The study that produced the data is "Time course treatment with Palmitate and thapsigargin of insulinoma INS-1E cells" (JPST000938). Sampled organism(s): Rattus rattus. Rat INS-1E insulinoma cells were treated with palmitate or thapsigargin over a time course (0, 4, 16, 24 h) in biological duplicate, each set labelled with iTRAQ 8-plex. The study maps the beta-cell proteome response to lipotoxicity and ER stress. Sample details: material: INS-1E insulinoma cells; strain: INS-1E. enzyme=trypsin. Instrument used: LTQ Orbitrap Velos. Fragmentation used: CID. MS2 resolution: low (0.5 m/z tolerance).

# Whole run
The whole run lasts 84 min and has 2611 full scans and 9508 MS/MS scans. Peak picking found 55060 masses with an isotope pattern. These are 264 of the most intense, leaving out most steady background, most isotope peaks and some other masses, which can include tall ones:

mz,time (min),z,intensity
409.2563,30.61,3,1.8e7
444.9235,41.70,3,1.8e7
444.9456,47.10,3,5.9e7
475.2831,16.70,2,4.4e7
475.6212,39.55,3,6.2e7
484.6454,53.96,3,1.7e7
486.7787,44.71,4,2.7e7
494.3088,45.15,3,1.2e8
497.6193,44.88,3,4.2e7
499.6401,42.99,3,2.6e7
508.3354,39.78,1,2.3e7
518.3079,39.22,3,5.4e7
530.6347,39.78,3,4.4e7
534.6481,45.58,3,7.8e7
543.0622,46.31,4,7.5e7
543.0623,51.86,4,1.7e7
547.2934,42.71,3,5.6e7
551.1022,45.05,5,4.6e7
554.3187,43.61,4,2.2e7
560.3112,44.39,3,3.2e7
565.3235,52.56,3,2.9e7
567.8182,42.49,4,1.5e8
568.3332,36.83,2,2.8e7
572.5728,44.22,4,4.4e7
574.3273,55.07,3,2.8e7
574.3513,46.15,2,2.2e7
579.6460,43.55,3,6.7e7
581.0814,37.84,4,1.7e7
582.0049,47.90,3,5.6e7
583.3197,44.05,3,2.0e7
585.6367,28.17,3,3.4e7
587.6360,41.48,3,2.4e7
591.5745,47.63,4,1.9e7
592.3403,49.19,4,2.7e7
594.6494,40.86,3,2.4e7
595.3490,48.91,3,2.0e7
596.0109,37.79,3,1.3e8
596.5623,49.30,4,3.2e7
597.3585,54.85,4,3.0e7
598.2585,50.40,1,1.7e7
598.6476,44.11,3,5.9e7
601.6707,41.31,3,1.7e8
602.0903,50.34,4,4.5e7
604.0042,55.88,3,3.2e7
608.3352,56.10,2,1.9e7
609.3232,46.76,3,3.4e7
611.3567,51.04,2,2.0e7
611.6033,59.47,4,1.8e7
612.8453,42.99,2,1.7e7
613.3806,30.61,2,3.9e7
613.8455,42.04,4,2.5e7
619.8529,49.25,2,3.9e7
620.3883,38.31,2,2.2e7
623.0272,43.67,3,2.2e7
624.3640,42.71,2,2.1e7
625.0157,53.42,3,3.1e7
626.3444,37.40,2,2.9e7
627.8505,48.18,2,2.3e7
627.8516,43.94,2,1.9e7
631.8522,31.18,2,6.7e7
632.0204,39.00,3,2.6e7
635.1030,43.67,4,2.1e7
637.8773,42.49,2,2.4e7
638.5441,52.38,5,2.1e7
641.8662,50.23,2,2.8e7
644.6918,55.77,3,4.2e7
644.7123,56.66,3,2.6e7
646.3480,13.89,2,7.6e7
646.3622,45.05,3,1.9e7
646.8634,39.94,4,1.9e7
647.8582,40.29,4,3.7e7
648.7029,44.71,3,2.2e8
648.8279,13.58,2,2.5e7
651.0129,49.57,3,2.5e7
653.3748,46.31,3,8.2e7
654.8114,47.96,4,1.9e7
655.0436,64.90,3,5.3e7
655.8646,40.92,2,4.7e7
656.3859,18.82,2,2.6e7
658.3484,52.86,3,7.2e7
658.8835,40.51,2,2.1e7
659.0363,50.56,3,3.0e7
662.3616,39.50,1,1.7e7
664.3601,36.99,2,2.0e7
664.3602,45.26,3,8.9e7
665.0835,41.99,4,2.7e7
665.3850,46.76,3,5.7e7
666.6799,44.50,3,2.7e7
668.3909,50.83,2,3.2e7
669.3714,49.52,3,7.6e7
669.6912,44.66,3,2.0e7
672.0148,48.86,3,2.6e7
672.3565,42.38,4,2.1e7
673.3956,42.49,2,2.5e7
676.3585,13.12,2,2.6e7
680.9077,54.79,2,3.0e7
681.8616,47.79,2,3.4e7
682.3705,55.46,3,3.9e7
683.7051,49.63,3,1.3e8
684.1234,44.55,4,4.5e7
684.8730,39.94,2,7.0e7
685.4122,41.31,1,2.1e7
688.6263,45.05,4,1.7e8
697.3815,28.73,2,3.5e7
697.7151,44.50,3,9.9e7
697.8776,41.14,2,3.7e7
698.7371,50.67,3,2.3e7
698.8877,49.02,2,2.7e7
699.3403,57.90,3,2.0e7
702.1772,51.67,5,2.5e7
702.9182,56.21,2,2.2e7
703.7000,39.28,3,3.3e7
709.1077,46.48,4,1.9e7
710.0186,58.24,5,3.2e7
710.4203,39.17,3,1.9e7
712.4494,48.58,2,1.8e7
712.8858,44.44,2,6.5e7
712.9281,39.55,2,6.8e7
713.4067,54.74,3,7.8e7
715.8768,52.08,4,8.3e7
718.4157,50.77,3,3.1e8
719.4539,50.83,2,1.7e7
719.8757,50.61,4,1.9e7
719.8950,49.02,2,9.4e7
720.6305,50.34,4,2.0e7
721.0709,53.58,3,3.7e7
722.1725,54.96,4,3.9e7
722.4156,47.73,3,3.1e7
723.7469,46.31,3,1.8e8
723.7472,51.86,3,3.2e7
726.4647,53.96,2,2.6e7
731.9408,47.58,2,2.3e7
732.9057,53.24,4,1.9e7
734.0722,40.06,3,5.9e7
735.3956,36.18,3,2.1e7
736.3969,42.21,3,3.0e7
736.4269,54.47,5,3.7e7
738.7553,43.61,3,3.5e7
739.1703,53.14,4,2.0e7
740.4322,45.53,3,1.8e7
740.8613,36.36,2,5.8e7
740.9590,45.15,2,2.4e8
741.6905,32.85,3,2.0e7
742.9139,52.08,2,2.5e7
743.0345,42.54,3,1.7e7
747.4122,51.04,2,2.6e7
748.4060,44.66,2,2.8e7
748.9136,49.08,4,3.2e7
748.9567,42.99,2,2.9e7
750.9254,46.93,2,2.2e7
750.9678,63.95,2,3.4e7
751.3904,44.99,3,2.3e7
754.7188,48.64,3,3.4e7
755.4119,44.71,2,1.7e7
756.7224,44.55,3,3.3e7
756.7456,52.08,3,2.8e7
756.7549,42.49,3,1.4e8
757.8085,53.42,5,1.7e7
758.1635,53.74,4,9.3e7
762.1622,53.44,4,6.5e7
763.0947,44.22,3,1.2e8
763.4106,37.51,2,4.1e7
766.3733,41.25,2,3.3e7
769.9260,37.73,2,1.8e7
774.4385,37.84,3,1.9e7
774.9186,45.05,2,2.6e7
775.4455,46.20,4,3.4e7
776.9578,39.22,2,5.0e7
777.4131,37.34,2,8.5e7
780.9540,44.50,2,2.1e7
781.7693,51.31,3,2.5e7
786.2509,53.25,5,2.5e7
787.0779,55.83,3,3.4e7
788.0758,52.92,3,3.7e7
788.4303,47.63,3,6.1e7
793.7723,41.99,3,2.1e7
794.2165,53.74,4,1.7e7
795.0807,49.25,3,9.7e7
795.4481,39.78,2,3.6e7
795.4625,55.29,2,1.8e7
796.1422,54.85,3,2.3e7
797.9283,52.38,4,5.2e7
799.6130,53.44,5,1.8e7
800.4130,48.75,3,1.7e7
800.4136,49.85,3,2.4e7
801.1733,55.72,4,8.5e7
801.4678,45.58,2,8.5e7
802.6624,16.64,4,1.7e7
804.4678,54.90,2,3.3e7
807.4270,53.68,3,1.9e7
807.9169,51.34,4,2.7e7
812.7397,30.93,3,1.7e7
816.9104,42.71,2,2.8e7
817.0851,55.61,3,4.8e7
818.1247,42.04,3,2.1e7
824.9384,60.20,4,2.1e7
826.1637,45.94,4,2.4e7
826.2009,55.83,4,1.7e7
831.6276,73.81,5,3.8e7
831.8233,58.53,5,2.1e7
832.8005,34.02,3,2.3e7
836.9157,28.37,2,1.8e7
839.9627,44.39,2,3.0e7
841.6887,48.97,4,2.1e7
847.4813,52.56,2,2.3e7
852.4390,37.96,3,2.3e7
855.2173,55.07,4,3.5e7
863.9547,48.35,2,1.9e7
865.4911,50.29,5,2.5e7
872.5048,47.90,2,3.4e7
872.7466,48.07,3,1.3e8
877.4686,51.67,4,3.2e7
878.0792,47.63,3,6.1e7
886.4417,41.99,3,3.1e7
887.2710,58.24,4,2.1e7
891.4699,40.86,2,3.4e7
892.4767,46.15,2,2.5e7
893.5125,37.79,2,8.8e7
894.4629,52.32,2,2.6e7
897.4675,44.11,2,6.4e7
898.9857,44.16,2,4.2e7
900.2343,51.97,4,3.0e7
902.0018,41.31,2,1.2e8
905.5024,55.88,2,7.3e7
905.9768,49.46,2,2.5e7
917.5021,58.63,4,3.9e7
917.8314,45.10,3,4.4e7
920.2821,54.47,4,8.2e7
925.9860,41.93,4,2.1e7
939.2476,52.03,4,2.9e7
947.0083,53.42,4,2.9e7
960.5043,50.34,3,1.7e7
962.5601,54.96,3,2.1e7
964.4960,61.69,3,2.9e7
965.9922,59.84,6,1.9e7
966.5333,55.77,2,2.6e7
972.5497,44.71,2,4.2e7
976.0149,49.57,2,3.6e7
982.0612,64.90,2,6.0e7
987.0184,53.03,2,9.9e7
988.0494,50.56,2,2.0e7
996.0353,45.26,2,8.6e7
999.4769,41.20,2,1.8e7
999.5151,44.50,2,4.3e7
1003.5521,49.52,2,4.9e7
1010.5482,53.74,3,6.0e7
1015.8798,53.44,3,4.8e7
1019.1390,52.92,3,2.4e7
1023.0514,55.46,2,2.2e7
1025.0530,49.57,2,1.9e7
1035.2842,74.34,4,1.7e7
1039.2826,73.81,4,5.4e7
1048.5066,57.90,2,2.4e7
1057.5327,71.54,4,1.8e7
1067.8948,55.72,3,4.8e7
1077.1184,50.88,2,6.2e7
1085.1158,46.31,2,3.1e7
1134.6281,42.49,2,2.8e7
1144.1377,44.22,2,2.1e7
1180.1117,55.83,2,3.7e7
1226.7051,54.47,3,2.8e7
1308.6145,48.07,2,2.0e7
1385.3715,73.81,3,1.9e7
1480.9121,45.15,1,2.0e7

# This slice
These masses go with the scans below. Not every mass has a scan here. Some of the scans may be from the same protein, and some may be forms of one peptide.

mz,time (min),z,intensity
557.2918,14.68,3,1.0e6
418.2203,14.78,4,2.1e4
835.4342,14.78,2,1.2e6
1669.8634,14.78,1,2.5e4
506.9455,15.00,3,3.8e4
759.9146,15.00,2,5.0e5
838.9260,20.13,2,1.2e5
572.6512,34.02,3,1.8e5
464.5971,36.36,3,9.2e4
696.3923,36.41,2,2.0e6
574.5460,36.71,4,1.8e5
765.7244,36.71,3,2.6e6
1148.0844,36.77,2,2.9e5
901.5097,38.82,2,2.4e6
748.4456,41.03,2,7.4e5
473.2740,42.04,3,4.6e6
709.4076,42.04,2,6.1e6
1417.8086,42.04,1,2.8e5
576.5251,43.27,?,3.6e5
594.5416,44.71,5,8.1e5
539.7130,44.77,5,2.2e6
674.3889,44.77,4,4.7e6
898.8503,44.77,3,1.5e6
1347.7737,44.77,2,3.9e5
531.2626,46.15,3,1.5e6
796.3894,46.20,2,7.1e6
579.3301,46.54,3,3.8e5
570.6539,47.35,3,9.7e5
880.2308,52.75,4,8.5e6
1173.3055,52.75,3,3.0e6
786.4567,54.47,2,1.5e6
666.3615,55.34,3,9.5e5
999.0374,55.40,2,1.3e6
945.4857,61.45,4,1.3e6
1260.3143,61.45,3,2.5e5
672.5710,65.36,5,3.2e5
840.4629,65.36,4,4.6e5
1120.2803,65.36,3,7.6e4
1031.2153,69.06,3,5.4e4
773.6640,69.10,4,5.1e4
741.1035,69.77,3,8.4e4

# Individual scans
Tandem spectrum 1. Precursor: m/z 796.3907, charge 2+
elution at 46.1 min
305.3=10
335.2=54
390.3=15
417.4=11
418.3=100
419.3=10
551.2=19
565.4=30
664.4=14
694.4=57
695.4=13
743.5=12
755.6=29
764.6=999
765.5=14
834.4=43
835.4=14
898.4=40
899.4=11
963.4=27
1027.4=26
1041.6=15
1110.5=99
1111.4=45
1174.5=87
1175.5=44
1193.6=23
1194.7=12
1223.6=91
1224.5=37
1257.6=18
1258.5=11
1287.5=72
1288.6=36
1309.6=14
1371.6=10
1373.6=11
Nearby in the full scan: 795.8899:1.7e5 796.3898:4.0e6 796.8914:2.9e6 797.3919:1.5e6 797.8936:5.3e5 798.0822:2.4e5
Fragment assignments: 335.2 (y2+), 898.4 (y7+), 1027.4 (y8+), 1174.5 (y9+), 418.3 (b1+), 565.4 (b2+), 694.4 (b3+), 1041.6 (b6+), 1110.5 (b7-H2O+), 390.3 (a1+), 419.3 (b1+ isotope), 695.4 (b3+ isotope), 899.4 (y7+ isotope), 1111.4 (b7-H2O+ isotope), 1175.5 (y9+ isotope)
Leading candidate: [iTRAQ8plex]-LFESM[Oxidation]LSEC[Carbamidomethyl]R (confidence 99%)
Protein: Signal recognition particle subunit SRP68 (Srp68, A0A8I6G2B2, Rattus norvegicus)

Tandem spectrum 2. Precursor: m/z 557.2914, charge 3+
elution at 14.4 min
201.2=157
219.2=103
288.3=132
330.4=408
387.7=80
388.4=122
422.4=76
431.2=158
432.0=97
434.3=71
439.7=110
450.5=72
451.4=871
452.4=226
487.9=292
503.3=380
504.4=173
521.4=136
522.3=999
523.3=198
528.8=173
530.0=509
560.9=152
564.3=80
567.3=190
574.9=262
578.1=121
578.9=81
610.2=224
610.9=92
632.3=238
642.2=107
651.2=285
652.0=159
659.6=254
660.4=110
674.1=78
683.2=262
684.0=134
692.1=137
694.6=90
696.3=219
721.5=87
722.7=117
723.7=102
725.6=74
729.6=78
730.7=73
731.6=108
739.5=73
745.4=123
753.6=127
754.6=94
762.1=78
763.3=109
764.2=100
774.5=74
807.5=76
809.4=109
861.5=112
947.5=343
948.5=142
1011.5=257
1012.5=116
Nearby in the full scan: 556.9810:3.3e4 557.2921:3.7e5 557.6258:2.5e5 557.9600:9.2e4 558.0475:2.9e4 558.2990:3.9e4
Fragment assignments: 451.4 (y1+), 522.3 (y2+), 330.4 (y3++), 774.5 (y4+), 387.7 (y4++), 861.5 (y5+), 431.2 (y5++), 487.9 (y6++), 567.3 (b2+), 696.3 (b3+), 809.4 (b4+), 1011.5 (b6+), 574.9 (b7++), 434.3 (y1-NH3+), 422.4 (y5-H2O++), 439.7 (b5-H2O++), 610.2 (y8++ or b8++), 523.3 (y2+ isotope), 1012.5 (b6+ isotope)
Leading candidate: [iTRAQ8plex]-M[Oxidation]DEISDHAK[iTRAQ8plex] (confidence 99%)
Protein: Eukaryotic translation initiation factor 5 (Eif5, Q07205, Rattus norvegicus)

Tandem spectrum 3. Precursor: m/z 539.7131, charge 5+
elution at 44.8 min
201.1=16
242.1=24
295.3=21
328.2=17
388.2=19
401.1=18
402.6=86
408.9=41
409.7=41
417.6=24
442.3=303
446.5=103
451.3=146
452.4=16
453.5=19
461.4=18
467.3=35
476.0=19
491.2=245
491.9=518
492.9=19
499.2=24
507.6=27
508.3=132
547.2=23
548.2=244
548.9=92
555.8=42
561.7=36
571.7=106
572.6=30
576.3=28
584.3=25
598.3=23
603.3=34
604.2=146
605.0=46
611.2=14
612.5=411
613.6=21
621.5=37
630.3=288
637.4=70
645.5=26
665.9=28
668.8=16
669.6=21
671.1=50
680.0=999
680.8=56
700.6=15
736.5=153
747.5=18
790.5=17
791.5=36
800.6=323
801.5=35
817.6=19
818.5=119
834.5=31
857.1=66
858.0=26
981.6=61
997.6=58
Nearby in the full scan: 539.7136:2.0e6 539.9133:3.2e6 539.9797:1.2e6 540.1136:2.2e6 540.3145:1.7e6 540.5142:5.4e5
Fragment assignments: 451.3 (y1+), 442.3 (y2++), 491.9 (y3++), 548.2 (y4++), 612.5 (y5++), 508.3 (b6++), 736.5 (b10++), 800.6 (b11++), 857.1 (b12++), 630.3 (b8++ or a3+), 680.0 (b9++ or y12+++), 452.4 (y1+ isotope)
Leading candidate: [iTRAQ8plex]-DHTLEDEDVIQIVK[iTRAQ8plex]K[iTRAQ8plex] (confidence 99%)
Protein: Developmentally-regulated GTP-binding protein 1 (Drg1, Q5I0F0, Rattus norvegicus)

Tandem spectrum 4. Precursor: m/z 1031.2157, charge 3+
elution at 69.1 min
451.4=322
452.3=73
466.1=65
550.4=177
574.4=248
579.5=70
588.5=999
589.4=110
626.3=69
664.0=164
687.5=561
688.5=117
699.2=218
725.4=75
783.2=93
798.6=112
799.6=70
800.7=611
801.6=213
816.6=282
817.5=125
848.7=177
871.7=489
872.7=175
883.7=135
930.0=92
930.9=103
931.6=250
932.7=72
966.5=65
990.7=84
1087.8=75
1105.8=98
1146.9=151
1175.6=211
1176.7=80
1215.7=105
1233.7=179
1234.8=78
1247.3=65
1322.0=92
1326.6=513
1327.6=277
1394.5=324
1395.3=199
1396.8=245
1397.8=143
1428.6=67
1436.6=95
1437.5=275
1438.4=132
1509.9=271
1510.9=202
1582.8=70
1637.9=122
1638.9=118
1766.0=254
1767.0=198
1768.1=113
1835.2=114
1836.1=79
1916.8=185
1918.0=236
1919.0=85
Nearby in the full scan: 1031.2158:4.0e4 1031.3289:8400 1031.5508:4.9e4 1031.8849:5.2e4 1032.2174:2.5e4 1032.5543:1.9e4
Fragment assignments: 451.4 (y1+), 550.4 (y2+), 816.6 (y4+), 931.6 (y5+), 466.1 (y5++), 1175.6 (y7+), 588.5 (y7++), 1326.6 (y8+), 664.0 (y8++), 1582.8 (y10+), 848.7 (y11++), 930.0 (y12++), 1146.9 (y16++), 574.4 (b3+), 800.7 (b5+), 871.7 (b6+), 1105.8 (b8+), 1233.7 (b9+), 1396.8 (b10+), 699.2 (b10++), 1509.9 (b11+), 1637.9 (b12+), 1766.0 (b13+), 883.7 (b13++), 1436.6 (y9-H2O+), 1087.8 (b8-H2O+), 1215.7 (b9-H2O+), 990.7 (a7+), 687.5 (b4+ or y3+), 452.3 (y1+ isotope), 801.6 (b5+ isotope), 817.5 (y4+ isotope), 872.7 (b6+ isotope), 932.7 (y5+ isotope), 1176.7 (y7+ isotope), 1234.8 (b9+ isotope), 1327.6 (y8+ isotope), 1397.8 (b10+ isotope), 1510.9 (b11+ isotope), 1638.9 (b12+ isotope), 1767.0 (b13+ isotope)
Leading candidate: [iTRAQ8plex]-GLVLIAFSQYLQQC[Trioxidation]PFDEHVK[iTRAQ8plex] (confidence 90%)
Protein: Albumin (ALB, P02769, Bos taurus), a common contaminant

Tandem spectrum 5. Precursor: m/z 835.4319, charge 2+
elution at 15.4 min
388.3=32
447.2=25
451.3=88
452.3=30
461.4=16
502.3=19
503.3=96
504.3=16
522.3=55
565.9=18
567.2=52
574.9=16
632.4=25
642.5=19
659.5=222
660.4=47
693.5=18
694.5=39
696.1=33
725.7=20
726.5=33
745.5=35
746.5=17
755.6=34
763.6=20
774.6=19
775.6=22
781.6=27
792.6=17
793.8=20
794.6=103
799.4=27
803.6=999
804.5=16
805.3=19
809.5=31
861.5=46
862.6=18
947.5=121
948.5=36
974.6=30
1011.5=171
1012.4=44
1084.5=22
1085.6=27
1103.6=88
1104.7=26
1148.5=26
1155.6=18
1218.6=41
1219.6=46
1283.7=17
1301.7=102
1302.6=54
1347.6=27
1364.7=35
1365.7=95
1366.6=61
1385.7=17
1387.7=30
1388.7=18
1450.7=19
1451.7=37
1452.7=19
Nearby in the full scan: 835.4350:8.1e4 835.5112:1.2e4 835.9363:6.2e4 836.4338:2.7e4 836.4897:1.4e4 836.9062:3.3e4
Same neutral mass as scan 2, at another charge. The peaks in common include scan 2's b2+, b4+, b6+, y1+, y2+ and y5+.
Fragment assignments: 451.3 (y1+), 522.3 (y2+), 659.5 (y3+), 861.5 (y5+), 974.6 (y6+), 1103.6 (y7+), 1218.6 (y8+), 567.2 (b2+), 809.5 (b4+), 1011.5 (b6+), 1148.5 (b7+), 1219.6 (b8+), 1085.6 (y7-H2O+), 660.4 (y3+ isotope), 862.6 (y5+ isotope), 1012.4 (b6+ isotope), 1104.7 (y7+ isotope)
Leading candidate: [iTRAQ8plex]-M[Oxidation]DEISDHAK[iTRAQ8plex] (confidence 99%)
Protein: Eukaryotic translation initiation factor 5 (Eif5, Q07205, Rattus norvegicus)

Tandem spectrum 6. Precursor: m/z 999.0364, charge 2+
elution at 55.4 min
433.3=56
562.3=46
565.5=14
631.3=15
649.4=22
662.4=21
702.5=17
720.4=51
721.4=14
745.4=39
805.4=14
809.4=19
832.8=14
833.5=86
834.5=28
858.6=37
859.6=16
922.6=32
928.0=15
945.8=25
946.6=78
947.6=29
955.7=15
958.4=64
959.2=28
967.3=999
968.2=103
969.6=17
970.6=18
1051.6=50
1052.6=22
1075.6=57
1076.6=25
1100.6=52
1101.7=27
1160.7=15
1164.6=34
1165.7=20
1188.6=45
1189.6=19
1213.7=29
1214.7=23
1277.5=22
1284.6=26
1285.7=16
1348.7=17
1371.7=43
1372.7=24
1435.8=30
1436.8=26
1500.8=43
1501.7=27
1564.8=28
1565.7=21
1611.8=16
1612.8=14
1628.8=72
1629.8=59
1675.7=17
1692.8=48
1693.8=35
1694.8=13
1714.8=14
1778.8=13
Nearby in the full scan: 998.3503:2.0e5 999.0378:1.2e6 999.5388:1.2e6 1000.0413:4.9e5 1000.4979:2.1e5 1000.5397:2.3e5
Fragment assignments: 662.4 (y5+), 809.4 (y6+), 922.6 (y7+), 1051.6 (y8+), 1164.6 (y9+), 1435.8 (y12+), 1564.8 (y13+), 433.3 (b1+), 562.3 (b2+), 649.4 (b3+), 720.4 (b4+), 833.5 (b5+), 946.6 (b6+), 1075.6 (b7+), 1188.6 (b8+), 631.3 (b3-H2O+), 721.4 (b4+ isotope), 834.5 (b5+ isotope), 947.6 (b6+ isotope), 1052.6 (y8+ isotope), 1076.6 (b7+ isotope), 1165.7 (y9+ isotope), 1189.6 (b8+ isotope), 1436.8 (y12+ isotope), 1565.7 (y13+ isotope)
Leading candidate: [iTRAQ8plex]-QESALIEIM[Oxidation]LC[Carbamidomethyl]TIR (confidence 99%)
Protein: Cohesin subunit SA (Stag2, A0A0G2K4D9, Rattus norvegicus)

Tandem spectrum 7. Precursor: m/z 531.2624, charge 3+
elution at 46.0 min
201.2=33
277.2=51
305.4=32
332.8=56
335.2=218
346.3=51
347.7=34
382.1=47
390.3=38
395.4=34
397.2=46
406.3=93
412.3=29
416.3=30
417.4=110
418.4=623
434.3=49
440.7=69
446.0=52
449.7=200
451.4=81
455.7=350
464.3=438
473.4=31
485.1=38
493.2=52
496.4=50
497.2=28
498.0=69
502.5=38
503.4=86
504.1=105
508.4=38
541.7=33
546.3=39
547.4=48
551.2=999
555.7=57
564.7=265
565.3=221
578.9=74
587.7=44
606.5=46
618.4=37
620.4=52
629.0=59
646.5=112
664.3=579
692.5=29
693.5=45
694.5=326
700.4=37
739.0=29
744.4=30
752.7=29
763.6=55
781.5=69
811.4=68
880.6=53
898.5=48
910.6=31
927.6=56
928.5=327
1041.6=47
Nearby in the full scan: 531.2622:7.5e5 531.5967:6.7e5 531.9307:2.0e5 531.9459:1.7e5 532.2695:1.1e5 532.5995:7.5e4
The same neutral mass as scan 1, at another charge and at about the same time. Shared peaks include that scan's b1+, b3+, b6+, y2+ and y7+.
Fragment assignments: 335.2 (y2+), 464.3 (y3+), 551.2 (y4+), 664.3 (y5+), 332.8 (y5++), 811.4 (y6+), 406.3 (y6++), 898.5 (y7+), 449.7 (y7++), 418.4 (b1+), 694.5 (b3+), 781.5 (b4+), 928.5 (b5+), 1041.6 (b6+), 564.7 (b7++), 547.4 (b2-H2O+), 763.6 (b4-H2O+), 455.7 (b5-H2O++), 390.3 (a1+)
Leading candidate: [iTRAQ8plex]-LFESM[Oxidation]LSEC[Carbamidomethyl]R (confidence 99%)
Protein: Signal recognition particle subunit SRP68 (Srp68, A0A8I6G2B2, Rattus norvegicus)

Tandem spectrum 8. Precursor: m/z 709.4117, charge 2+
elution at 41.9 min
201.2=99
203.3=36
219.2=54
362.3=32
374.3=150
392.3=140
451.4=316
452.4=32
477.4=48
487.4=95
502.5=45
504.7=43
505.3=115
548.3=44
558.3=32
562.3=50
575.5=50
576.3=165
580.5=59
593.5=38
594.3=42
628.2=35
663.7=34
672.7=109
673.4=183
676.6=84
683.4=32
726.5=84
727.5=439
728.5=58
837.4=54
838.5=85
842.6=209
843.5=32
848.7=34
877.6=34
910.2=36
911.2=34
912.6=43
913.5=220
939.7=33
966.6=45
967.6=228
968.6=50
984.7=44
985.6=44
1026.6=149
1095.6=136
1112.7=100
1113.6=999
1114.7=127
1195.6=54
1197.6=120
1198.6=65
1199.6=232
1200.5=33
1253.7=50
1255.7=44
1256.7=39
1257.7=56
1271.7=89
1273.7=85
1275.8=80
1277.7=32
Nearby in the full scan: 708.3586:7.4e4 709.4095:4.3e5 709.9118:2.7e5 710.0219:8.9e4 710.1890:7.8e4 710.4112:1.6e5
Fragment assignments: 451.4 (y1+), 580.5 (y2+), 727.5 (y3+), 842.6 (y4+), 913.5 (y5+), 1026.6 (y6+), 392.3 (b1+), 505.3 (b2+), 576.3 (b3+), 838.5 (b5+), 967.6 (b6+), 562.3 (y2-H2O+), 487.4 (b2-H2O+), 558.3 (b3-H2O+), 673.4 (b4-H2O+), 477.4 (a2+), 452.4 (y1+ isotope), 728.5 (y3+ isotope), 843.5 (y4+ isotope), 968.6 (b6+ isotope)
Leading candidate: [iTRAQ8plex]-SLADFEK[iTRAQ8plex] (confidence 99%)
Protein: 26S proteasome non-ATPase regulatory subunit 11 (Psmd11, F1LMZ8, Rattus norvegicus)

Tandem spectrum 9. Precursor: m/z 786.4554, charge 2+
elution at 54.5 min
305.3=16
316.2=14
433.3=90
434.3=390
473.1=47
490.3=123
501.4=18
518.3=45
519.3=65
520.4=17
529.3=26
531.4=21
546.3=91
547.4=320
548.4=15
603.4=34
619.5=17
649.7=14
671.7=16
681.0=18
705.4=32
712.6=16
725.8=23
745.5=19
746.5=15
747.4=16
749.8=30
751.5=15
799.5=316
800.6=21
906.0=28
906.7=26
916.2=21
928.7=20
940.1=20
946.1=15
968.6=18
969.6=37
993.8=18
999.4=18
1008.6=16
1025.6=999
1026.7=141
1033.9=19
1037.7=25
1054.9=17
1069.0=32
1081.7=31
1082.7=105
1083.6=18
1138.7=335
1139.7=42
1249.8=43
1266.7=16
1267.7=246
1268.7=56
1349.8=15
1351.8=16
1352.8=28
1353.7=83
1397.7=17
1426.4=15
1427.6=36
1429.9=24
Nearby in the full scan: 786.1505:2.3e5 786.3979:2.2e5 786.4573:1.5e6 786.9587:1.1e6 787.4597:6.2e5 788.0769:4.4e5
Fragment assignments: 490.3 (y4+), 603.4 (y5+), 799.5 (y7+), 1025.6 (y9+), 1138.7 (y10+), 434.3 (b1+), 547.4 (b2+), 969.6 (b6+), 1082.7 (b7+), 529.3 (b2-H2O+), 519.3 (a2+), 548.4 (b2+ isotope), 800.6 (y7+ isotope), 1026.7 (y9+ isotope), 1083.6 (b7+ isotope), 1139.7 (y10+ isotope)
Leading candidate: [iTRAQ8plex]-ELPEPVIPFAR (confidence 99%)
Protein: Rho GTPase activating protein 22 (Arhgap22, A0A0G2JTT7, Rattus norvegicus)

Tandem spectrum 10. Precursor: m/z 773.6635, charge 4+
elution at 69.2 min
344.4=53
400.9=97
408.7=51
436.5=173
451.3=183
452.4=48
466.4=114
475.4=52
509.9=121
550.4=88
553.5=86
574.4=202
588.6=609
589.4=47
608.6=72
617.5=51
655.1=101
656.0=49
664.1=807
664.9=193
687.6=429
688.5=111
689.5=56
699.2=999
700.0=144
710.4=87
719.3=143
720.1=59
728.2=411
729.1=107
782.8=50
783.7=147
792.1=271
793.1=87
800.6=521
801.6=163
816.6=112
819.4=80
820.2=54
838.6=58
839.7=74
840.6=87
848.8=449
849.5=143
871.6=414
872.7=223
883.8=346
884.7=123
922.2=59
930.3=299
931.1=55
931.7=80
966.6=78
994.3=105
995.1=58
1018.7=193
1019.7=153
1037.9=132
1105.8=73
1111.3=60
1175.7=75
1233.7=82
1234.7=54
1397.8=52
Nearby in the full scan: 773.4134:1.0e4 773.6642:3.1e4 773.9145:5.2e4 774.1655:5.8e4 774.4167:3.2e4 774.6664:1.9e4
The same neutral mass as scan 4, at another charge and at about the same time. Shared peaks include scan 4's y4+, y5+, y5++, y7+, y7++, y8++, y11++ and y12++.
Fragment assignments: 451.3 (y1+), 550.4 (y2+), 816.6 (y4+), 408.7 (y4++), 931.7 (y5+), 466.4 (y5++), 1175.7 (y7+), 588.6 (y7++), 664.1 (y8++), 728.2 (y9++), 792.1 (y10++), 848.8 (y11++), 930.3 (y12++), 994.3 (y13++), 1037.9 (y14++), 1111.3 (y15++), 475.4 (b2+), 574.4 (b3+), 800.6 (b5+), 400.9 (b5++), 871.6 (b6+), 436.5 (b6++), 1018.7 (b7+), 509.9 (b7++), 1105.8 (b8+), 553.5 (b8++), 1233.7 (b9+), 699.2 (b10++), 819.4 (b12++), 883.8 (b13++), 687.6 (y3+ or b4+), 452.4 (y1+ isotope), 801.6 (b5+ isotope), 872.7 (b6+ isotope), 1019.7 (b7+ isotope), 1234.7 (b9+ isotope)
Leading candidate: [iTRAQ8plex]-GLVLIAFSQYLQQC[Trioxidation]PFDEHVK[iTRAQ8plex] (confidence 90%)
Protein: Albumin (ALB, P02769, Bos taurus), a common contaminant

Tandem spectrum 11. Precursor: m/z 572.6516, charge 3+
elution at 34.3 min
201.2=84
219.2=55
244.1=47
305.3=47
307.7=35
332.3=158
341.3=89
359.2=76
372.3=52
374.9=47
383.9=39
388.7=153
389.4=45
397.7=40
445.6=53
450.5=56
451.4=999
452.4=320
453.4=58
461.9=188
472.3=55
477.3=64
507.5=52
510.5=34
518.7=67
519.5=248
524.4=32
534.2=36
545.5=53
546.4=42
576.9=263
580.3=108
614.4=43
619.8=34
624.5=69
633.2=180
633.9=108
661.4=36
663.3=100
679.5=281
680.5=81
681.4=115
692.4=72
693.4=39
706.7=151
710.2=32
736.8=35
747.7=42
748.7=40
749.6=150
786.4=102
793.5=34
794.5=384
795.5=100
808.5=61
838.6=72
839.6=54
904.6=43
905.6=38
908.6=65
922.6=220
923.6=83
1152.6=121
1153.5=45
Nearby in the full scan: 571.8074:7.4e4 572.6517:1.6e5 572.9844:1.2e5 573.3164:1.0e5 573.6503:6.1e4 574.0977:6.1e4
Fragment assignments: 451.4 (y1+), 679.5 (y3+), 808.5 (y4+), 922.6 (y5+), 461.9 (y5++), 580.3 (b2+), 681.4 (b3+), 341.3 (b3++), 794.5 (b4+), 908.6 (b5+), 519.5 (b6++), 1152.6 (b7+), 576.9 (b7++), 661.4 (y3-H2O+), 904.6 (y5-H2O+), 663.3 (b3-H2O+), 388.7 (b4-H2O++), 633.2 (y8++ or b8++), 680.5 (y3+ isotope), 795.5 (b4+ isotope), 923.6 (y5+ isotope), 1153.5 (b7+ isotope)
Leading candidate: [iTRAQ8plex]-M[Oxidation]QTINEDLK[iTRAQ8plex] (confidence 99%)
Protein: Activating signal cointegrator 1 complex subunit 3 (Ascc3, F1LPQ2, Rattus norvegicus)

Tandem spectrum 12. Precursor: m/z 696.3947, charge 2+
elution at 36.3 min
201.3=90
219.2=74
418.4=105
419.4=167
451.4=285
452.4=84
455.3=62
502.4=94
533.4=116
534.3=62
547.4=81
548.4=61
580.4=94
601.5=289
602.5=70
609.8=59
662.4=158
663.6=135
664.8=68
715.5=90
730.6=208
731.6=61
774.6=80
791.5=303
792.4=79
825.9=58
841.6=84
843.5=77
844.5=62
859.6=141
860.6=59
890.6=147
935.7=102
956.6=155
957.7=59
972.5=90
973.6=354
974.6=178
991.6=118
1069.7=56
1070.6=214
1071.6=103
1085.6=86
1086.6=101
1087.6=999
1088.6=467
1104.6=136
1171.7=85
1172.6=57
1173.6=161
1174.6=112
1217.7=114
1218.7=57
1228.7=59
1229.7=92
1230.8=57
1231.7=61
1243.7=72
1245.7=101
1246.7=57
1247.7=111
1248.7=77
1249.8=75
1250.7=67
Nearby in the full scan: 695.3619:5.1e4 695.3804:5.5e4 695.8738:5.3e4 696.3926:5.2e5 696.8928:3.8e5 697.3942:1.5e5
Fragment assignments: 502.4 (y4+), 601.5 (y5+), 730.6 (y6+), 859.6 (y7+), 973.6 (y8+), 419.4 (b1+), 533.4 (b2+), 662.4 (b3+), 791.5 (b4+), 890.6 (b5+), 991.6 (b6+), 1104.6 (b7+), 1217.7 (b8+), 841.6 (y7-H2O+), 956.6 (y8-NH3+), 774.6 (b4-NH3+), 1086.6 (b7-H2O+), 1087.6 (b7-NH3+), 602.5 (y5+ isotope), 731.6 (y6+ isotope), 792.4 (b4+ isotope), 860.6 (y7+ isotope), 957.7 (y8-NH3+ isotope), 1088.6 (b7-NH3+ isotope), 1218.7 (b8+ isotope)
Leading candidate: [iTRAQ8plex]-NNEEVTLIR (confidence 99%)
Protein: E3 ubiquitin-protein ligase HERC2 (Herc2, A0A0G2JUC9, Rattus norvegicus)

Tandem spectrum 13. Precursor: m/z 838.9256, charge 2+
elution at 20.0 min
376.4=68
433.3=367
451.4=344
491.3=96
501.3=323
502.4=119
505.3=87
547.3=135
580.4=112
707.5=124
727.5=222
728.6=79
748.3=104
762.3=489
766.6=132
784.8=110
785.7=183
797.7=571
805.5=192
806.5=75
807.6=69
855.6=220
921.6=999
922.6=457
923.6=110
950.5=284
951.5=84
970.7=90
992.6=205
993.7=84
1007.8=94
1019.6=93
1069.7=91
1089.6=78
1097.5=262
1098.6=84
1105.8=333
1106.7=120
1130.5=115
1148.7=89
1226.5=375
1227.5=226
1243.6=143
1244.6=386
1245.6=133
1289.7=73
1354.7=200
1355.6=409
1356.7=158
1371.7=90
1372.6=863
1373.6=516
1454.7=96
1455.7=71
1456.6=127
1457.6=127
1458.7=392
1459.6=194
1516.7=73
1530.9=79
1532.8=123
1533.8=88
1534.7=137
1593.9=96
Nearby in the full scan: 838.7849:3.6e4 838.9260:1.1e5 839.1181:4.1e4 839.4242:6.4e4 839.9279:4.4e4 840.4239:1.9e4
Fragment assignments: 451.4 (y1+), 580.4 (y2+), 727.5 (y3+), 855.6 (y4+), 970.7 (y5+), 1244.6 (y7+), 433.3 (b1+), 547.3 (b2+), 707.5 (b3+), 950.5 (b5+), 1097.5 (b6+), 1226.5 (b7+), 728.6 (y3+ isotope), 951.5 (b5+ isotope), 1098.6 (b6+ isotope), 1227.5 (b7+ isotope), 1245.6 (y7+ isotope)
Leading candidate: [iTRAQ8plex]-QNC[Carbamidomethyl]DQFEK[iTRAQ8plex] (confidence 99%)
Protein: Albumin (ALB, P02769, Bos taurus), a common contaminant

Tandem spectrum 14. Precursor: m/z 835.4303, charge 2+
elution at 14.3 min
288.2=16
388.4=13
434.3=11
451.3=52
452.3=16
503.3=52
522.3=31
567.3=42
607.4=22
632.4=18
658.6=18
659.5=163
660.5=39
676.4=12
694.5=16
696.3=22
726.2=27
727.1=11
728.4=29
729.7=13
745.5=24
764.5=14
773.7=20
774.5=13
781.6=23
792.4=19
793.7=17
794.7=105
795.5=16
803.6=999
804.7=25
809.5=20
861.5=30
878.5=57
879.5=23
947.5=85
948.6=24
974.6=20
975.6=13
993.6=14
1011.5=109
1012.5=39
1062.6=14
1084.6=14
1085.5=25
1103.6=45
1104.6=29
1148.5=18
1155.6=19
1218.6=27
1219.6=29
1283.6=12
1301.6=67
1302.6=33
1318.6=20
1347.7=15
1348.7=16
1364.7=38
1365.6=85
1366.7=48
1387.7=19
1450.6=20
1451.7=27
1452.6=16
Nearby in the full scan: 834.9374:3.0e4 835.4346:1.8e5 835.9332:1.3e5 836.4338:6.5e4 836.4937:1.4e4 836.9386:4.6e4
Same precursor as scan 5. Shared peaks include scan 5's b8+, y1+, y2+, y3+, y5+, y6+, y7+ and y8+.
Fragment assignments: 451.3 (y1+), 522.3 (y2+), 659.5 (y3+), 861.5 (y5+), 974.6 (y6+), 1103.6 (y7+), 1218.6 (y8+), 567.3 (b2+), 696.3 (b3+), 1011.5 (b6+), 1148.5 (b7+), 1219.6 (b8+), 1085.5 (y7-H2O+), 878.5 (b5-H2O+), 660.5 (y3+ isotope), 879.5 (b5-H2O+ isotope), 975.6 (y6+ isotope), 1012.5 (b6+ isotope), 1104.6 (y7+ isotope)
Leading candidate: [iTRAQ8plex]-M[Oxidation]DEISDHAK[iTRAQ8plex] (confidence 90%)
Protein: Eukaryotic translation initiation factor 5 (Eif5, Q07205, Rattus norvegicus)

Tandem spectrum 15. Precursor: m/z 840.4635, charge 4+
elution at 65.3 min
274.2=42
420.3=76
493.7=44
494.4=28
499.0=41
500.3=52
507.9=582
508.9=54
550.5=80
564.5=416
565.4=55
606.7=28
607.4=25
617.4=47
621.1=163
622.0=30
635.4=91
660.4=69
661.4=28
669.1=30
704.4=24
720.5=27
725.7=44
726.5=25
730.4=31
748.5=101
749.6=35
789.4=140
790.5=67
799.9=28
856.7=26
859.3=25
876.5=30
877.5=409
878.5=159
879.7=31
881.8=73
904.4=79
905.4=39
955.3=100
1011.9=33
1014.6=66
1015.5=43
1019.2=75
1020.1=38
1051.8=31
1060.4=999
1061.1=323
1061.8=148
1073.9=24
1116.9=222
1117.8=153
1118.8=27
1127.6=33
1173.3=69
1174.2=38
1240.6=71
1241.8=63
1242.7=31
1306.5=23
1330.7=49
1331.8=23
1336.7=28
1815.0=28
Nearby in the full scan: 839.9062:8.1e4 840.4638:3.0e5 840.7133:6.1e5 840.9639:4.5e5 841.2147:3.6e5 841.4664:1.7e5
Fragment assignments: 274.2 (y2+), 500.3 (y4+), 660.4 (y5+), 789.4 (y6+), 904.4 (y7+), 1336.7 (y8+), 550.5 (y11+++), 881.8 (y12++), 955.3 (y13++), 1060.4 (y15++), 1116.9 (y16++), 1173.3 (y17++), 1306.5 (y19++), 420.3 (b1+), 635.4 (b3+), 748.5 (b4+), 877.5 (b5+), 1014.6 (b6+), 507.9 (b6++), 1127.6 (b7+), 564.5 (b7++), 1240.6 (b8+), 621.1 (b8++), 617.4 (b3-H2O+), 730.4 (b4-H2O+), 607.4 (a3+), 720.5 (a4+), 661.4 (y5+ isotope), 749.6 (b4+ isotope), 878.5 (b5+ isotope), 905.4 (y7+ isotope), 1015.5 (b6+ isotope)
Leading candidate: [iTRAQ8plex]-DNTIEHLLPLFLAQLK[iTRAQ8plex]DEC[Carbamidomethyl]PEVR (confidence 99%)
Protein: Protein phosphatase 2 scaffold subunit A alpha (Ppp2r1a, A0ABK0M661, Rattus norvegicus)

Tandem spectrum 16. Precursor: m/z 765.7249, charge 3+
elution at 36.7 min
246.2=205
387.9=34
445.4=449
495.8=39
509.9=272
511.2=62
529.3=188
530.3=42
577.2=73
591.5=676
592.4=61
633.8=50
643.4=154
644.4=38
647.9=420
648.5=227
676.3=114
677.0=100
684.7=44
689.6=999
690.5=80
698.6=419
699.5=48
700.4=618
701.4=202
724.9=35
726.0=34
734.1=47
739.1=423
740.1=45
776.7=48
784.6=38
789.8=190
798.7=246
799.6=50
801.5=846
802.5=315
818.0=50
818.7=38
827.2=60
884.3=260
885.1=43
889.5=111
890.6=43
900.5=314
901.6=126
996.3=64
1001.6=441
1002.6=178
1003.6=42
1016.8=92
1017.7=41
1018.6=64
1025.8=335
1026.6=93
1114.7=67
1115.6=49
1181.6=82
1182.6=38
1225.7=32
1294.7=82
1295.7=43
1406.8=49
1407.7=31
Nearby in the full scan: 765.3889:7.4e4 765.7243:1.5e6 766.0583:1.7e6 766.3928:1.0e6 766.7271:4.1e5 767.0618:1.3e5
Fragment assignments: 246.2 (y2+), 529.3 (y5+), 643.4 (y6+), 700.4 (y7+), 801.5 (y8+), 900.5 (y9+), 1001.6 (y10+), 1114.7 (y11+), 1406.8 (y13+), 387.9 (b4++), 889.5 (b5+), 445.4 (b5++), 1018.6 (b6+), 509.9 (b6++), 1181.6 (b7+), 591.5 (b7++), 1294.7 (b8+), 647.9 (b8++), 698.6 (b9++), 798.7 (b11++), 827.2 (b12++), 884.3 (b13++), 1025.8 (b16++), 689.6 (b9-H2O++), 739.1 (b10-H2O++), 789.8 (b11-H2O++), 818.0 (b12-H2O++), 1016.8 (b16-H2O++), 530.3 (y5+ isotope), 644.4 (y6+ isotope), 701.4 (y7+ isotope), 802.5 (y8+ isotope), 890.6 (b5+ isotope), 901.6 (y9+ isotope), 1002.6 (y10+ isotope), 1115.6 (y11+ isotope), 1182.6 (b7+ isotope), 1295.7 (b8+ isotope), 1407.7 (y13+ isotope)
Leading candidate: [iTRAQ8plex]-NRAQDEYLTVTGNPADAR (confidence 99%)
Protein: Crystallin beta-gamma domain containing 3 (Crybg3, M0RDY6, Rattus norvegicus)

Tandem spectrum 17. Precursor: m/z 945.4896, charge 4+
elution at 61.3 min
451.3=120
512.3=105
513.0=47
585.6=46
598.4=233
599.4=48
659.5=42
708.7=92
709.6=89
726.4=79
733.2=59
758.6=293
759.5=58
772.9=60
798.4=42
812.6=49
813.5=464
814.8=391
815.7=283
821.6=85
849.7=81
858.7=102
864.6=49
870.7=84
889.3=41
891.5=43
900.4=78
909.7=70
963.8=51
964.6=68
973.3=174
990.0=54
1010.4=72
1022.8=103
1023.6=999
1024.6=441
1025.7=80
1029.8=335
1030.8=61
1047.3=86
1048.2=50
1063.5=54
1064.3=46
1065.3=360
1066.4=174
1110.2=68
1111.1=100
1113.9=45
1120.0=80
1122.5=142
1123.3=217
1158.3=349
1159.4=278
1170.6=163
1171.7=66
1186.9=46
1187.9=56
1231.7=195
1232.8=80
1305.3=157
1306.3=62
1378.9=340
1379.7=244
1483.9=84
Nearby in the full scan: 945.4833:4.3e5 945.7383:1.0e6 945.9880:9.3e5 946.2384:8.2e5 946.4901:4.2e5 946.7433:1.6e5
Fragment assignments: 451.3 (y1+), 598.4 (y2+), 726.4 (y3+), 813.5 (y4+), 1023.6 (y6+), 512.3 (y6++), 1170.6 (y7+), 659.5 (y8++), 758.6 (b11++), 814.8 (b12++), 858.7 (b13++), 1029.8 (b16++), 1065.3 (b17++), 1122.5 (b18++), 1158.3 (b19++), 1231.7 (b20++), 1305.3 (b21++), 1378.9 (b22++), 1483.9 (b24++), 973.3 (b15++ or y14-H2O++), 599.4 (y2+ isotope), 1024.6 (y6+ isotope), 1171.7 (y7+ isotope)
Leading candidate: [iTRAQ8plex]-VIDELSSC[Carbamidomethyl]HAVLSTQLADAM[Oxidation]M[Oxidation]FPISQFK[iTRAQ8plex] (confidence 99%)
Protein: Adaptor protein, phosphotyrosine interacting with PH domain and leucine zipper 1 (Appl1, A0ABK0M7T7, Rattus norvegicus)

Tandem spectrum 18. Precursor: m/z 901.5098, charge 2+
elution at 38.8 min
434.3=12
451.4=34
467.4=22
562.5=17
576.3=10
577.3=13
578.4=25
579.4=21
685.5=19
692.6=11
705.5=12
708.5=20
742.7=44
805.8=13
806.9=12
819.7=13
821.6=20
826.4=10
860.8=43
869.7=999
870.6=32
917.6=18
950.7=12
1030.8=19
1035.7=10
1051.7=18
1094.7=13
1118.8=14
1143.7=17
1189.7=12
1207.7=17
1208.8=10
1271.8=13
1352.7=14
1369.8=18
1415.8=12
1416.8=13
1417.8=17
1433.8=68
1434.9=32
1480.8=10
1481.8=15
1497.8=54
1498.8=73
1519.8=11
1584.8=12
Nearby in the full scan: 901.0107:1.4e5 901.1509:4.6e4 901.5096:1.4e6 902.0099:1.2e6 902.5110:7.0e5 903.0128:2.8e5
Fragment assignments: none
Leading candidate: none found

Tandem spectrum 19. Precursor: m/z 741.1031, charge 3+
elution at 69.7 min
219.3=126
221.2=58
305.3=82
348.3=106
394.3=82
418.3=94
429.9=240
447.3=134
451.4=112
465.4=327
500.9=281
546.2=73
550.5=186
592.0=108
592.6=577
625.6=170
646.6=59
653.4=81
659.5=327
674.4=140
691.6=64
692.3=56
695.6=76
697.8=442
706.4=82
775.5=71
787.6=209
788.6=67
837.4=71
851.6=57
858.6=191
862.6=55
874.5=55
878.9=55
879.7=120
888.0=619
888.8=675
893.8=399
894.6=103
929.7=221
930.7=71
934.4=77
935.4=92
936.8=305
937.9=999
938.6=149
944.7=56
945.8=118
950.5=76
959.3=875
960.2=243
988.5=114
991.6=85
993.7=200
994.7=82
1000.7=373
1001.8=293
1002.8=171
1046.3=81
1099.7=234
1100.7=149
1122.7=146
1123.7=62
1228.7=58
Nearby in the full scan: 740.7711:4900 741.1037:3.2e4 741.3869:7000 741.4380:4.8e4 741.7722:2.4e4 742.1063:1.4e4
Fragment assignments: 348.3 (y3+), 447.3 (y4+), 993.7 (y6+), 1122.7 (y7+), 418.3 (b1+), 674.4 (b3+), 787.6 (b4+), 394.3 (b4++), 858.6 (b5+), 429.9 (b5++), 929.7 (b6+), 465.4 (b6++), 1000.7 (b7+), 500.9 (b7++), 1099.7 (b8+), 550.5 (b8++), 1228.7 (b9+), 888.0 (b11++), 937.9 (b12++), 988.5 (b13++), 862.6 (y5-NH3+), 893.8 (y14-H2O++), 646.6 (a3+), 879.7 (y5+ or b11-NH3++), 788.6 (b4+ isotope), 930.7 (b6+ isotope), 994.7 (y6+ isotope), 1001.8 (b7+ isotope), 1100.7 (b8+ isotope), 1123.7 (y7+ isotope)
Leading candidate: [iTRAQ8plex]-LQQIAAAVENK[iTRAQ8plex]VTDL (confidence 99%)
Protein: Plexin-B1 (Plxnb1, D3ZDX5, Rattus norvegicus)

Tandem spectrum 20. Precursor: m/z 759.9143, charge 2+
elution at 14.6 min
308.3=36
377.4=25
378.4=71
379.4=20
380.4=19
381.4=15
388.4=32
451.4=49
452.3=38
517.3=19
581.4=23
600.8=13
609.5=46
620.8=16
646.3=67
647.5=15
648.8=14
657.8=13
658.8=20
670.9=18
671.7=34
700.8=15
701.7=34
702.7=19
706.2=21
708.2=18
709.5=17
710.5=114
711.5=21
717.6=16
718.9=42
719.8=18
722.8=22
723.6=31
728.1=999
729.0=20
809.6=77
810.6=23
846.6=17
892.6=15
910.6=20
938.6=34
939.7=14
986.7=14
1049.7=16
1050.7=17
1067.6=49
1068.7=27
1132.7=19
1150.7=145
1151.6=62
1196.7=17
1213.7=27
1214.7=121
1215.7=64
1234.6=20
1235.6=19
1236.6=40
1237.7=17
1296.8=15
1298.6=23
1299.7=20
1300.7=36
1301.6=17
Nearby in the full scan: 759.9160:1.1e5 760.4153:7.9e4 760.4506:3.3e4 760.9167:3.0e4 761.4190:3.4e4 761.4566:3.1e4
Fragment assignments: 451.4 (y1+), 609.5 (y3+), 710.5 (y4+), 938.6 (y6+), 1067.6 (y7+), 452.3 (b1+), 581.4 (b2+), 910.6 (b5+), 711.5 (y4+ isotope), 939.7 (y6+ isotope)
Leading candidate: [iTRAQ8plex]-M[Oxidation]EEVTGTK[iTRAQ8plex] (confidence 90%)
Protein: Insulin-like growth factor 1 receptor (Igf1r, P24062, Rattus norvegicus)

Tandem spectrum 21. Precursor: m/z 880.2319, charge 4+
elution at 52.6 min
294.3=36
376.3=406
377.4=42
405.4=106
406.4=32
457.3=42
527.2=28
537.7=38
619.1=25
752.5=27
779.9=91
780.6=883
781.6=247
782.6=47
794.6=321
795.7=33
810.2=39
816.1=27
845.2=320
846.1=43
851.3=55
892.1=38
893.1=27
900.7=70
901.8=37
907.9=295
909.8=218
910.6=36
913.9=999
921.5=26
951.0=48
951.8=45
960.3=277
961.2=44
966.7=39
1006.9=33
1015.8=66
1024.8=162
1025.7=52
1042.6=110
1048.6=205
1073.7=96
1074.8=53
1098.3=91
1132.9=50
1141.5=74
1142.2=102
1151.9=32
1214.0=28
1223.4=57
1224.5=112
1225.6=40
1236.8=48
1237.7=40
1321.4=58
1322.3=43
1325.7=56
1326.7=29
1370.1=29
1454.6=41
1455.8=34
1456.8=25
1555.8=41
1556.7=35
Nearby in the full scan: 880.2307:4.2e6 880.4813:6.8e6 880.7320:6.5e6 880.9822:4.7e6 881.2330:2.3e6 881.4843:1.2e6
Fragment assignments: 794.6 (y11++), 845.2 (y12++), 909.8 (y13++), 960.3 (y14++), 1024.8 (y15++), 1098.3 (y16++), 1223.4 (y18++), 1321.4 (y20++), 1370.1 (y21++), 913.9 (y21+++), 1048.6 (y25+++), 376.3 (b1+), 780.6 (b5+), 1073.7 (b8+), 1236.8 (b9+), 851.3 (b13++), 907.9 (y21-H2O+++ or y21-NH3+++), 1042.6 (y25-H2O+++ or y25-NH3+++), 377.4 (b1+ isotope), 781.6 (b5+ isotope), 1237.7 (b9+ isotope)
Leading candidate: [iTRAQ8plex]-APPPLPPVYSM[Oxidation]ETETPTAEDIQLLK[iTRAQ8plex]R (confidence 99%)
Protein: Serine/threonine-protein phosphatase 2A 56 kDa regulatory subunit (Ppp2r5d, A0A8I6A6K6, Rattus norvegicus)

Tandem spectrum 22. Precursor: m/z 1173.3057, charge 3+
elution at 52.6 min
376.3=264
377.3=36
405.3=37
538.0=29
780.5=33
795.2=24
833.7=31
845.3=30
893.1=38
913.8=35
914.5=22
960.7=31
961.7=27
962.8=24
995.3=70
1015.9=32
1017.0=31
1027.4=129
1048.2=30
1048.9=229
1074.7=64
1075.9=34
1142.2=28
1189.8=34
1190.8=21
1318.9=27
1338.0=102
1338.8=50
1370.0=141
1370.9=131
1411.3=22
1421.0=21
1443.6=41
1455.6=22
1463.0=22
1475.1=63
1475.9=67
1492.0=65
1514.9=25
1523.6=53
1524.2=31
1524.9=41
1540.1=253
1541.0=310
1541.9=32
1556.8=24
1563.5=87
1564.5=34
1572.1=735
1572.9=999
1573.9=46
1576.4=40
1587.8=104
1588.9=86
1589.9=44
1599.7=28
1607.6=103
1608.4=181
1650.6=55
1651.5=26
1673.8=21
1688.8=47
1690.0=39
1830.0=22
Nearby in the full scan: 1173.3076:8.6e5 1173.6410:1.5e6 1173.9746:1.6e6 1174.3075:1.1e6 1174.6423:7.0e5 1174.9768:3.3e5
Same neutral mass as scan 21, in a different charge state and at about the same time. Shared peaks include that scan's b1+, b5+ and y21++.
Fragment assignments: 833.7 (y4+), 1074.7 (y6+), 1189.8 (y7+), 1318.9 (y8+), 1587.8 (y11+), 1688.8 (y12+), 1370.0 (y21++), 1475.1 (y23++), 1572.1 (y25++), 376.3 (b1+), 780.5 (b5+), 1599.7 (b12+), 1830.0 (b14+), 377.3 (b1+ isotope), 1075.9 (y6+ isotope), 1190.8 (y7+ isotope), 1588.9 (y11+ isotope), 1690.0 (y12+ isotope)
Leading candidate: [iTRAQ8plex]-APPPLPPVYSM[Oxidation]ETETPTAEDIQLLK[iTRAQ8plex]R (confidence 90%)
Protein: Serine/threonine-protein phosphatase 2A 56 kDa regulatory subunit (Ppp2r5d, A0A8I6A6K6, Rattus norvegicus)

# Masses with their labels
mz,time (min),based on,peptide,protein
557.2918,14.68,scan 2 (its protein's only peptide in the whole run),[iTRAQ8plex]-M[Oxidation]DEISDHAK[iTRAQ8plex],Eif5 (rests on one peptide)
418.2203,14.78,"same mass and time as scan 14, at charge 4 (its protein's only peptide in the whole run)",[iTRAQ8plex]-M[Oxidation]DEISDHAK[iTRAQ8plex],Eif5 (rests on one peptide)
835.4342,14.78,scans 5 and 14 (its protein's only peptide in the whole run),[iTRAQ8plex]-M[Oxidation]DEISDHAK[iTRAQ8plex],Eif5 (rests on one peptide)
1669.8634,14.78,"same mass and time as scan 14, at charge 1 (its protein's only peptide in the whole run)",[iTRAQ8plex]-M[Oxidation]DEISDHAK[iTRAQ8plex],Eif5 (rests on one peptide)
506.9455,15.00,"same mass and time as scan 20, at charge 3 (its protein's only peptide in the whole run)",[iTRAQ8plex]-M[Oxidation]EEVTGTK[iTRAQ8plex],Igf1r (rests on one peptide)
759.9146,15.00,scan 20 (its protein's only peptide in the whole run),[iTRAQ8plex]-M[Oxidation]EEVTGTK[iTRAQ8plex],Igf1r (rests on one peptide)
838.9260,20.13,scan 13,[iTRAQ8plex]-QNC[Carbamidomethyl]DQFEK[iTRAQ8plex],"ALB of Bos taurus, a contaminant"
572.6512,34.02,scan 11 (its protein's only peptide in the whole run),[iTRAQ8plex]-M[Oxidation]QTINEDLK[iTRAQ8plex],Ascc3 (rests on one peptide)
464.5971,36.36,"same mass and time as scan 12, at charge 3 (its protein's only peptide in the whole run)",[iTRAQ8plex]-NNEEVTLIR,Herc2 (rests on one peptide)
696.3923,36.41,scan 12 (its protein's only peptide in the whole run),[iTRAQ8plex]-NNEEVTLIR,Herc2 (rests on one peptide)
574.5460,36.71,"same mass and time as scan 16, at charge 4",[iTRAQ8plex]-NRAQDEYLTVTGNPADAR,Crybg3
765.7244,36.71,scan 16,[iTRAQ8plex]-NRAQDEYLTVTGNPADAR,Crybg3
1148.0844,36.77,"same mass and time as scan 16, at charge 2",[iTRAQ8plex]-NRAQDEYLTVTGNPADAR,Crybg3
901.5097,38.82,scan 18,unassigned,-
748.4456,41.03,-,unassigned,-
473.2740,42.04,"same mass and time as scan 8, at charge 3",[iTRAQ8plex]-SLADFEK[iTRAQ8plex],Psmd11
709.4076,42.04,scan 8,[iTRAQ8plex]-SLADFEK[iTRAQ8plex],Psmd11
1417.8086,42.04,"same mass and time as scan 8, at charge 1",[iTRAQ8plex]-SLADFEK[iTRAQ8plex],Psmd11
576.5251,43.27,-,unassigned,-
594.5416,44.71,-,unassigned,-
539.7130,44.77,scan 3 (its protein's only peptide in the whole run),[iTRAQ8plex]-DHTLEDEDVIQIVK[iTRAQ8plex]K[iTRAQ8plex],Drg1 (rests on one peptide)
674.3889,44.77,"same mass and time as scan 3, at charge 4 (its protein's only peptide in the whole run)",[iTRAQ8plex]-DHTLEDEDVIQIVK[iTRAQ8plex]K[iTRAQ8plex],Drg1 (rests on one peptide)
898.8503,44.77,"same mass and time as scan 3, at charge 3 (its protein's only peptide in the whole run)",[iTRAQ8plex]-DHTLEDEDVIQIVK[iTRAQ8plex]K[iTRAQ8plex],Drg1 (rests on one peptide)
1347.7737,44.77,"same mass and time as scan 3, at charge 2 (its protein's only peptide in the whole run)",[iTRAQ8plex]-DHTLEDEDVIQIVK[iTRAQ8plex]K[iTRAQ8plex],Drg1 (rests on one peptide)
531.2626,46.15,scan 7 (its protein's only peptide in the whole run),[iTRAQ8plex]-LFESM[Oxidation]LSEC[Carbamidomethyl]R,Srp68 (rests on one peptide)
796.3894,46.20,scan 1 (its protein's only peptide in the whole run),[iTRAQ8plex]-LFESM[Oxidation]LSEC[Carbamidomethyl]R,Srp68 (rests on one peptide)
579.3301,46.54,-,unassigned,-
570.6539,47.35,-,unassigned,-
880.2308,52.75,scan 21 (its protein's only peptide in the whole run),[iTRAQ8plex]-APPPLPPVYSM[Oxidation]ETETPTAEDIQLLK[iTRAQ8plex]R,Ppp2r5d (rests on one peptide)
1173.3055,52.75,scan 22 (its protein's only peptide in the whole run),[iTRAQ8plex]-APPPLPPVYSM[Oxidation]ETETPTAEDIQLLK[iTRAQ8plex]R,Ppp2r5d (rests on one peptide)
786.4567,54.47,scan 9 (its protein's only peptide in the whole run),[iTRAQ8plex]-ELPEPVIPFAR,Arhgap22 (rests on one peptide)
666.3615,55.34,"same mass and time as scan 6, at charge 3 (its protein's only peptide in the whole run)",[iTRAQ8plex]-QESALIEIM[Oxidation]LC[Carbamidomethyl]TIR,Stag2 (rests on one peptide)
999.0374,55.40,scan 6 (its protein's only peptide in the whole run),[iTRAQ8plex]-QESALIEIM[Oxidation]LC[Carbamidomethyl]TIR,Stag2 (rests on one peptide)
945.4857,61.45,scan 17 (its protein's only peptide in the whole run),[iTRAQ8plex]-VIDELSSC[Carbamidomethyl]HAVLSTQLADAM[Oxidation]M[Oxidation]FPISQFK[iTRAQ8plex],Appl1 (rests on one peptide)
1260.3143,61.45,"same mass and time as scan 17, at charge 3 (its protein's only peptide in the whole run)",[iTRAQ8plex]-VIDELSSC[Carbamidomethyl]HAVLSTQLADAM[Oxidation]M[Oxidation]FPISQFK[iTRAQ8plex],Appl1 (rests on one peptide)
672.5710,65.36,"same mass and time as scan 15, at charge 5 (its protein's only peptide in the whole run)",[iTRAQ8plex]-DNTIEHLLPLFLAQLK[iTRAQ8plex]DEC[Carbamidomethyl]PEVR,Ppp2r1a (rests on one peptide)
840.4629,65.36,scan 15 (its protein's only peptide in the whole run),[iTRAQ8plex]-DNTIEHLLPLFLAQLK[iTRAQ8plex]DEC[Carbamidomethyl]PEVR,Ppp2r1a (rests on one peptide)
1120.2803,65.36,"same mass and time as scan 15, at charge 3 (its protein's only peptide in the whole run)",[iTRAQ8plex]-DNTIEHLLPLFLAQLK[iTRAQ8plex]DEC[Carbamidomethyl]PEVR,Ppp2r1a (rests on one peptide)
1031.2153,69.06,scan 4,[iTRAQ8plex]-GLVLIAFSQYLQQC[Trioxidation]PFDEHVK[iTRAQ8plex],"ALB of Bos taurus, a contaminant"
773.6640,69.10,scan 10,[iTRAQ8plex]-GLVLIAFSQYLQQC[Trioxidation]PFDEHVK[iTRAQ8plex],"ALB of Bos taurus, a contaminant"
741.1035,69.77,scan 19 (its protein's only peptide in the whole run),[iTRAQ8plex]-LQQIAAAVENK[iTRAQ8plex]VTDL,Plxnb1 (rests on one peptide)

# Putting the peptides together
- Scans 4, 10 and 13: 2 peptides of Albumin (ALB, P02769, Bos taurus), a common contaminant. These scans cover residues 45-65 and 413-420 of its 607 residues.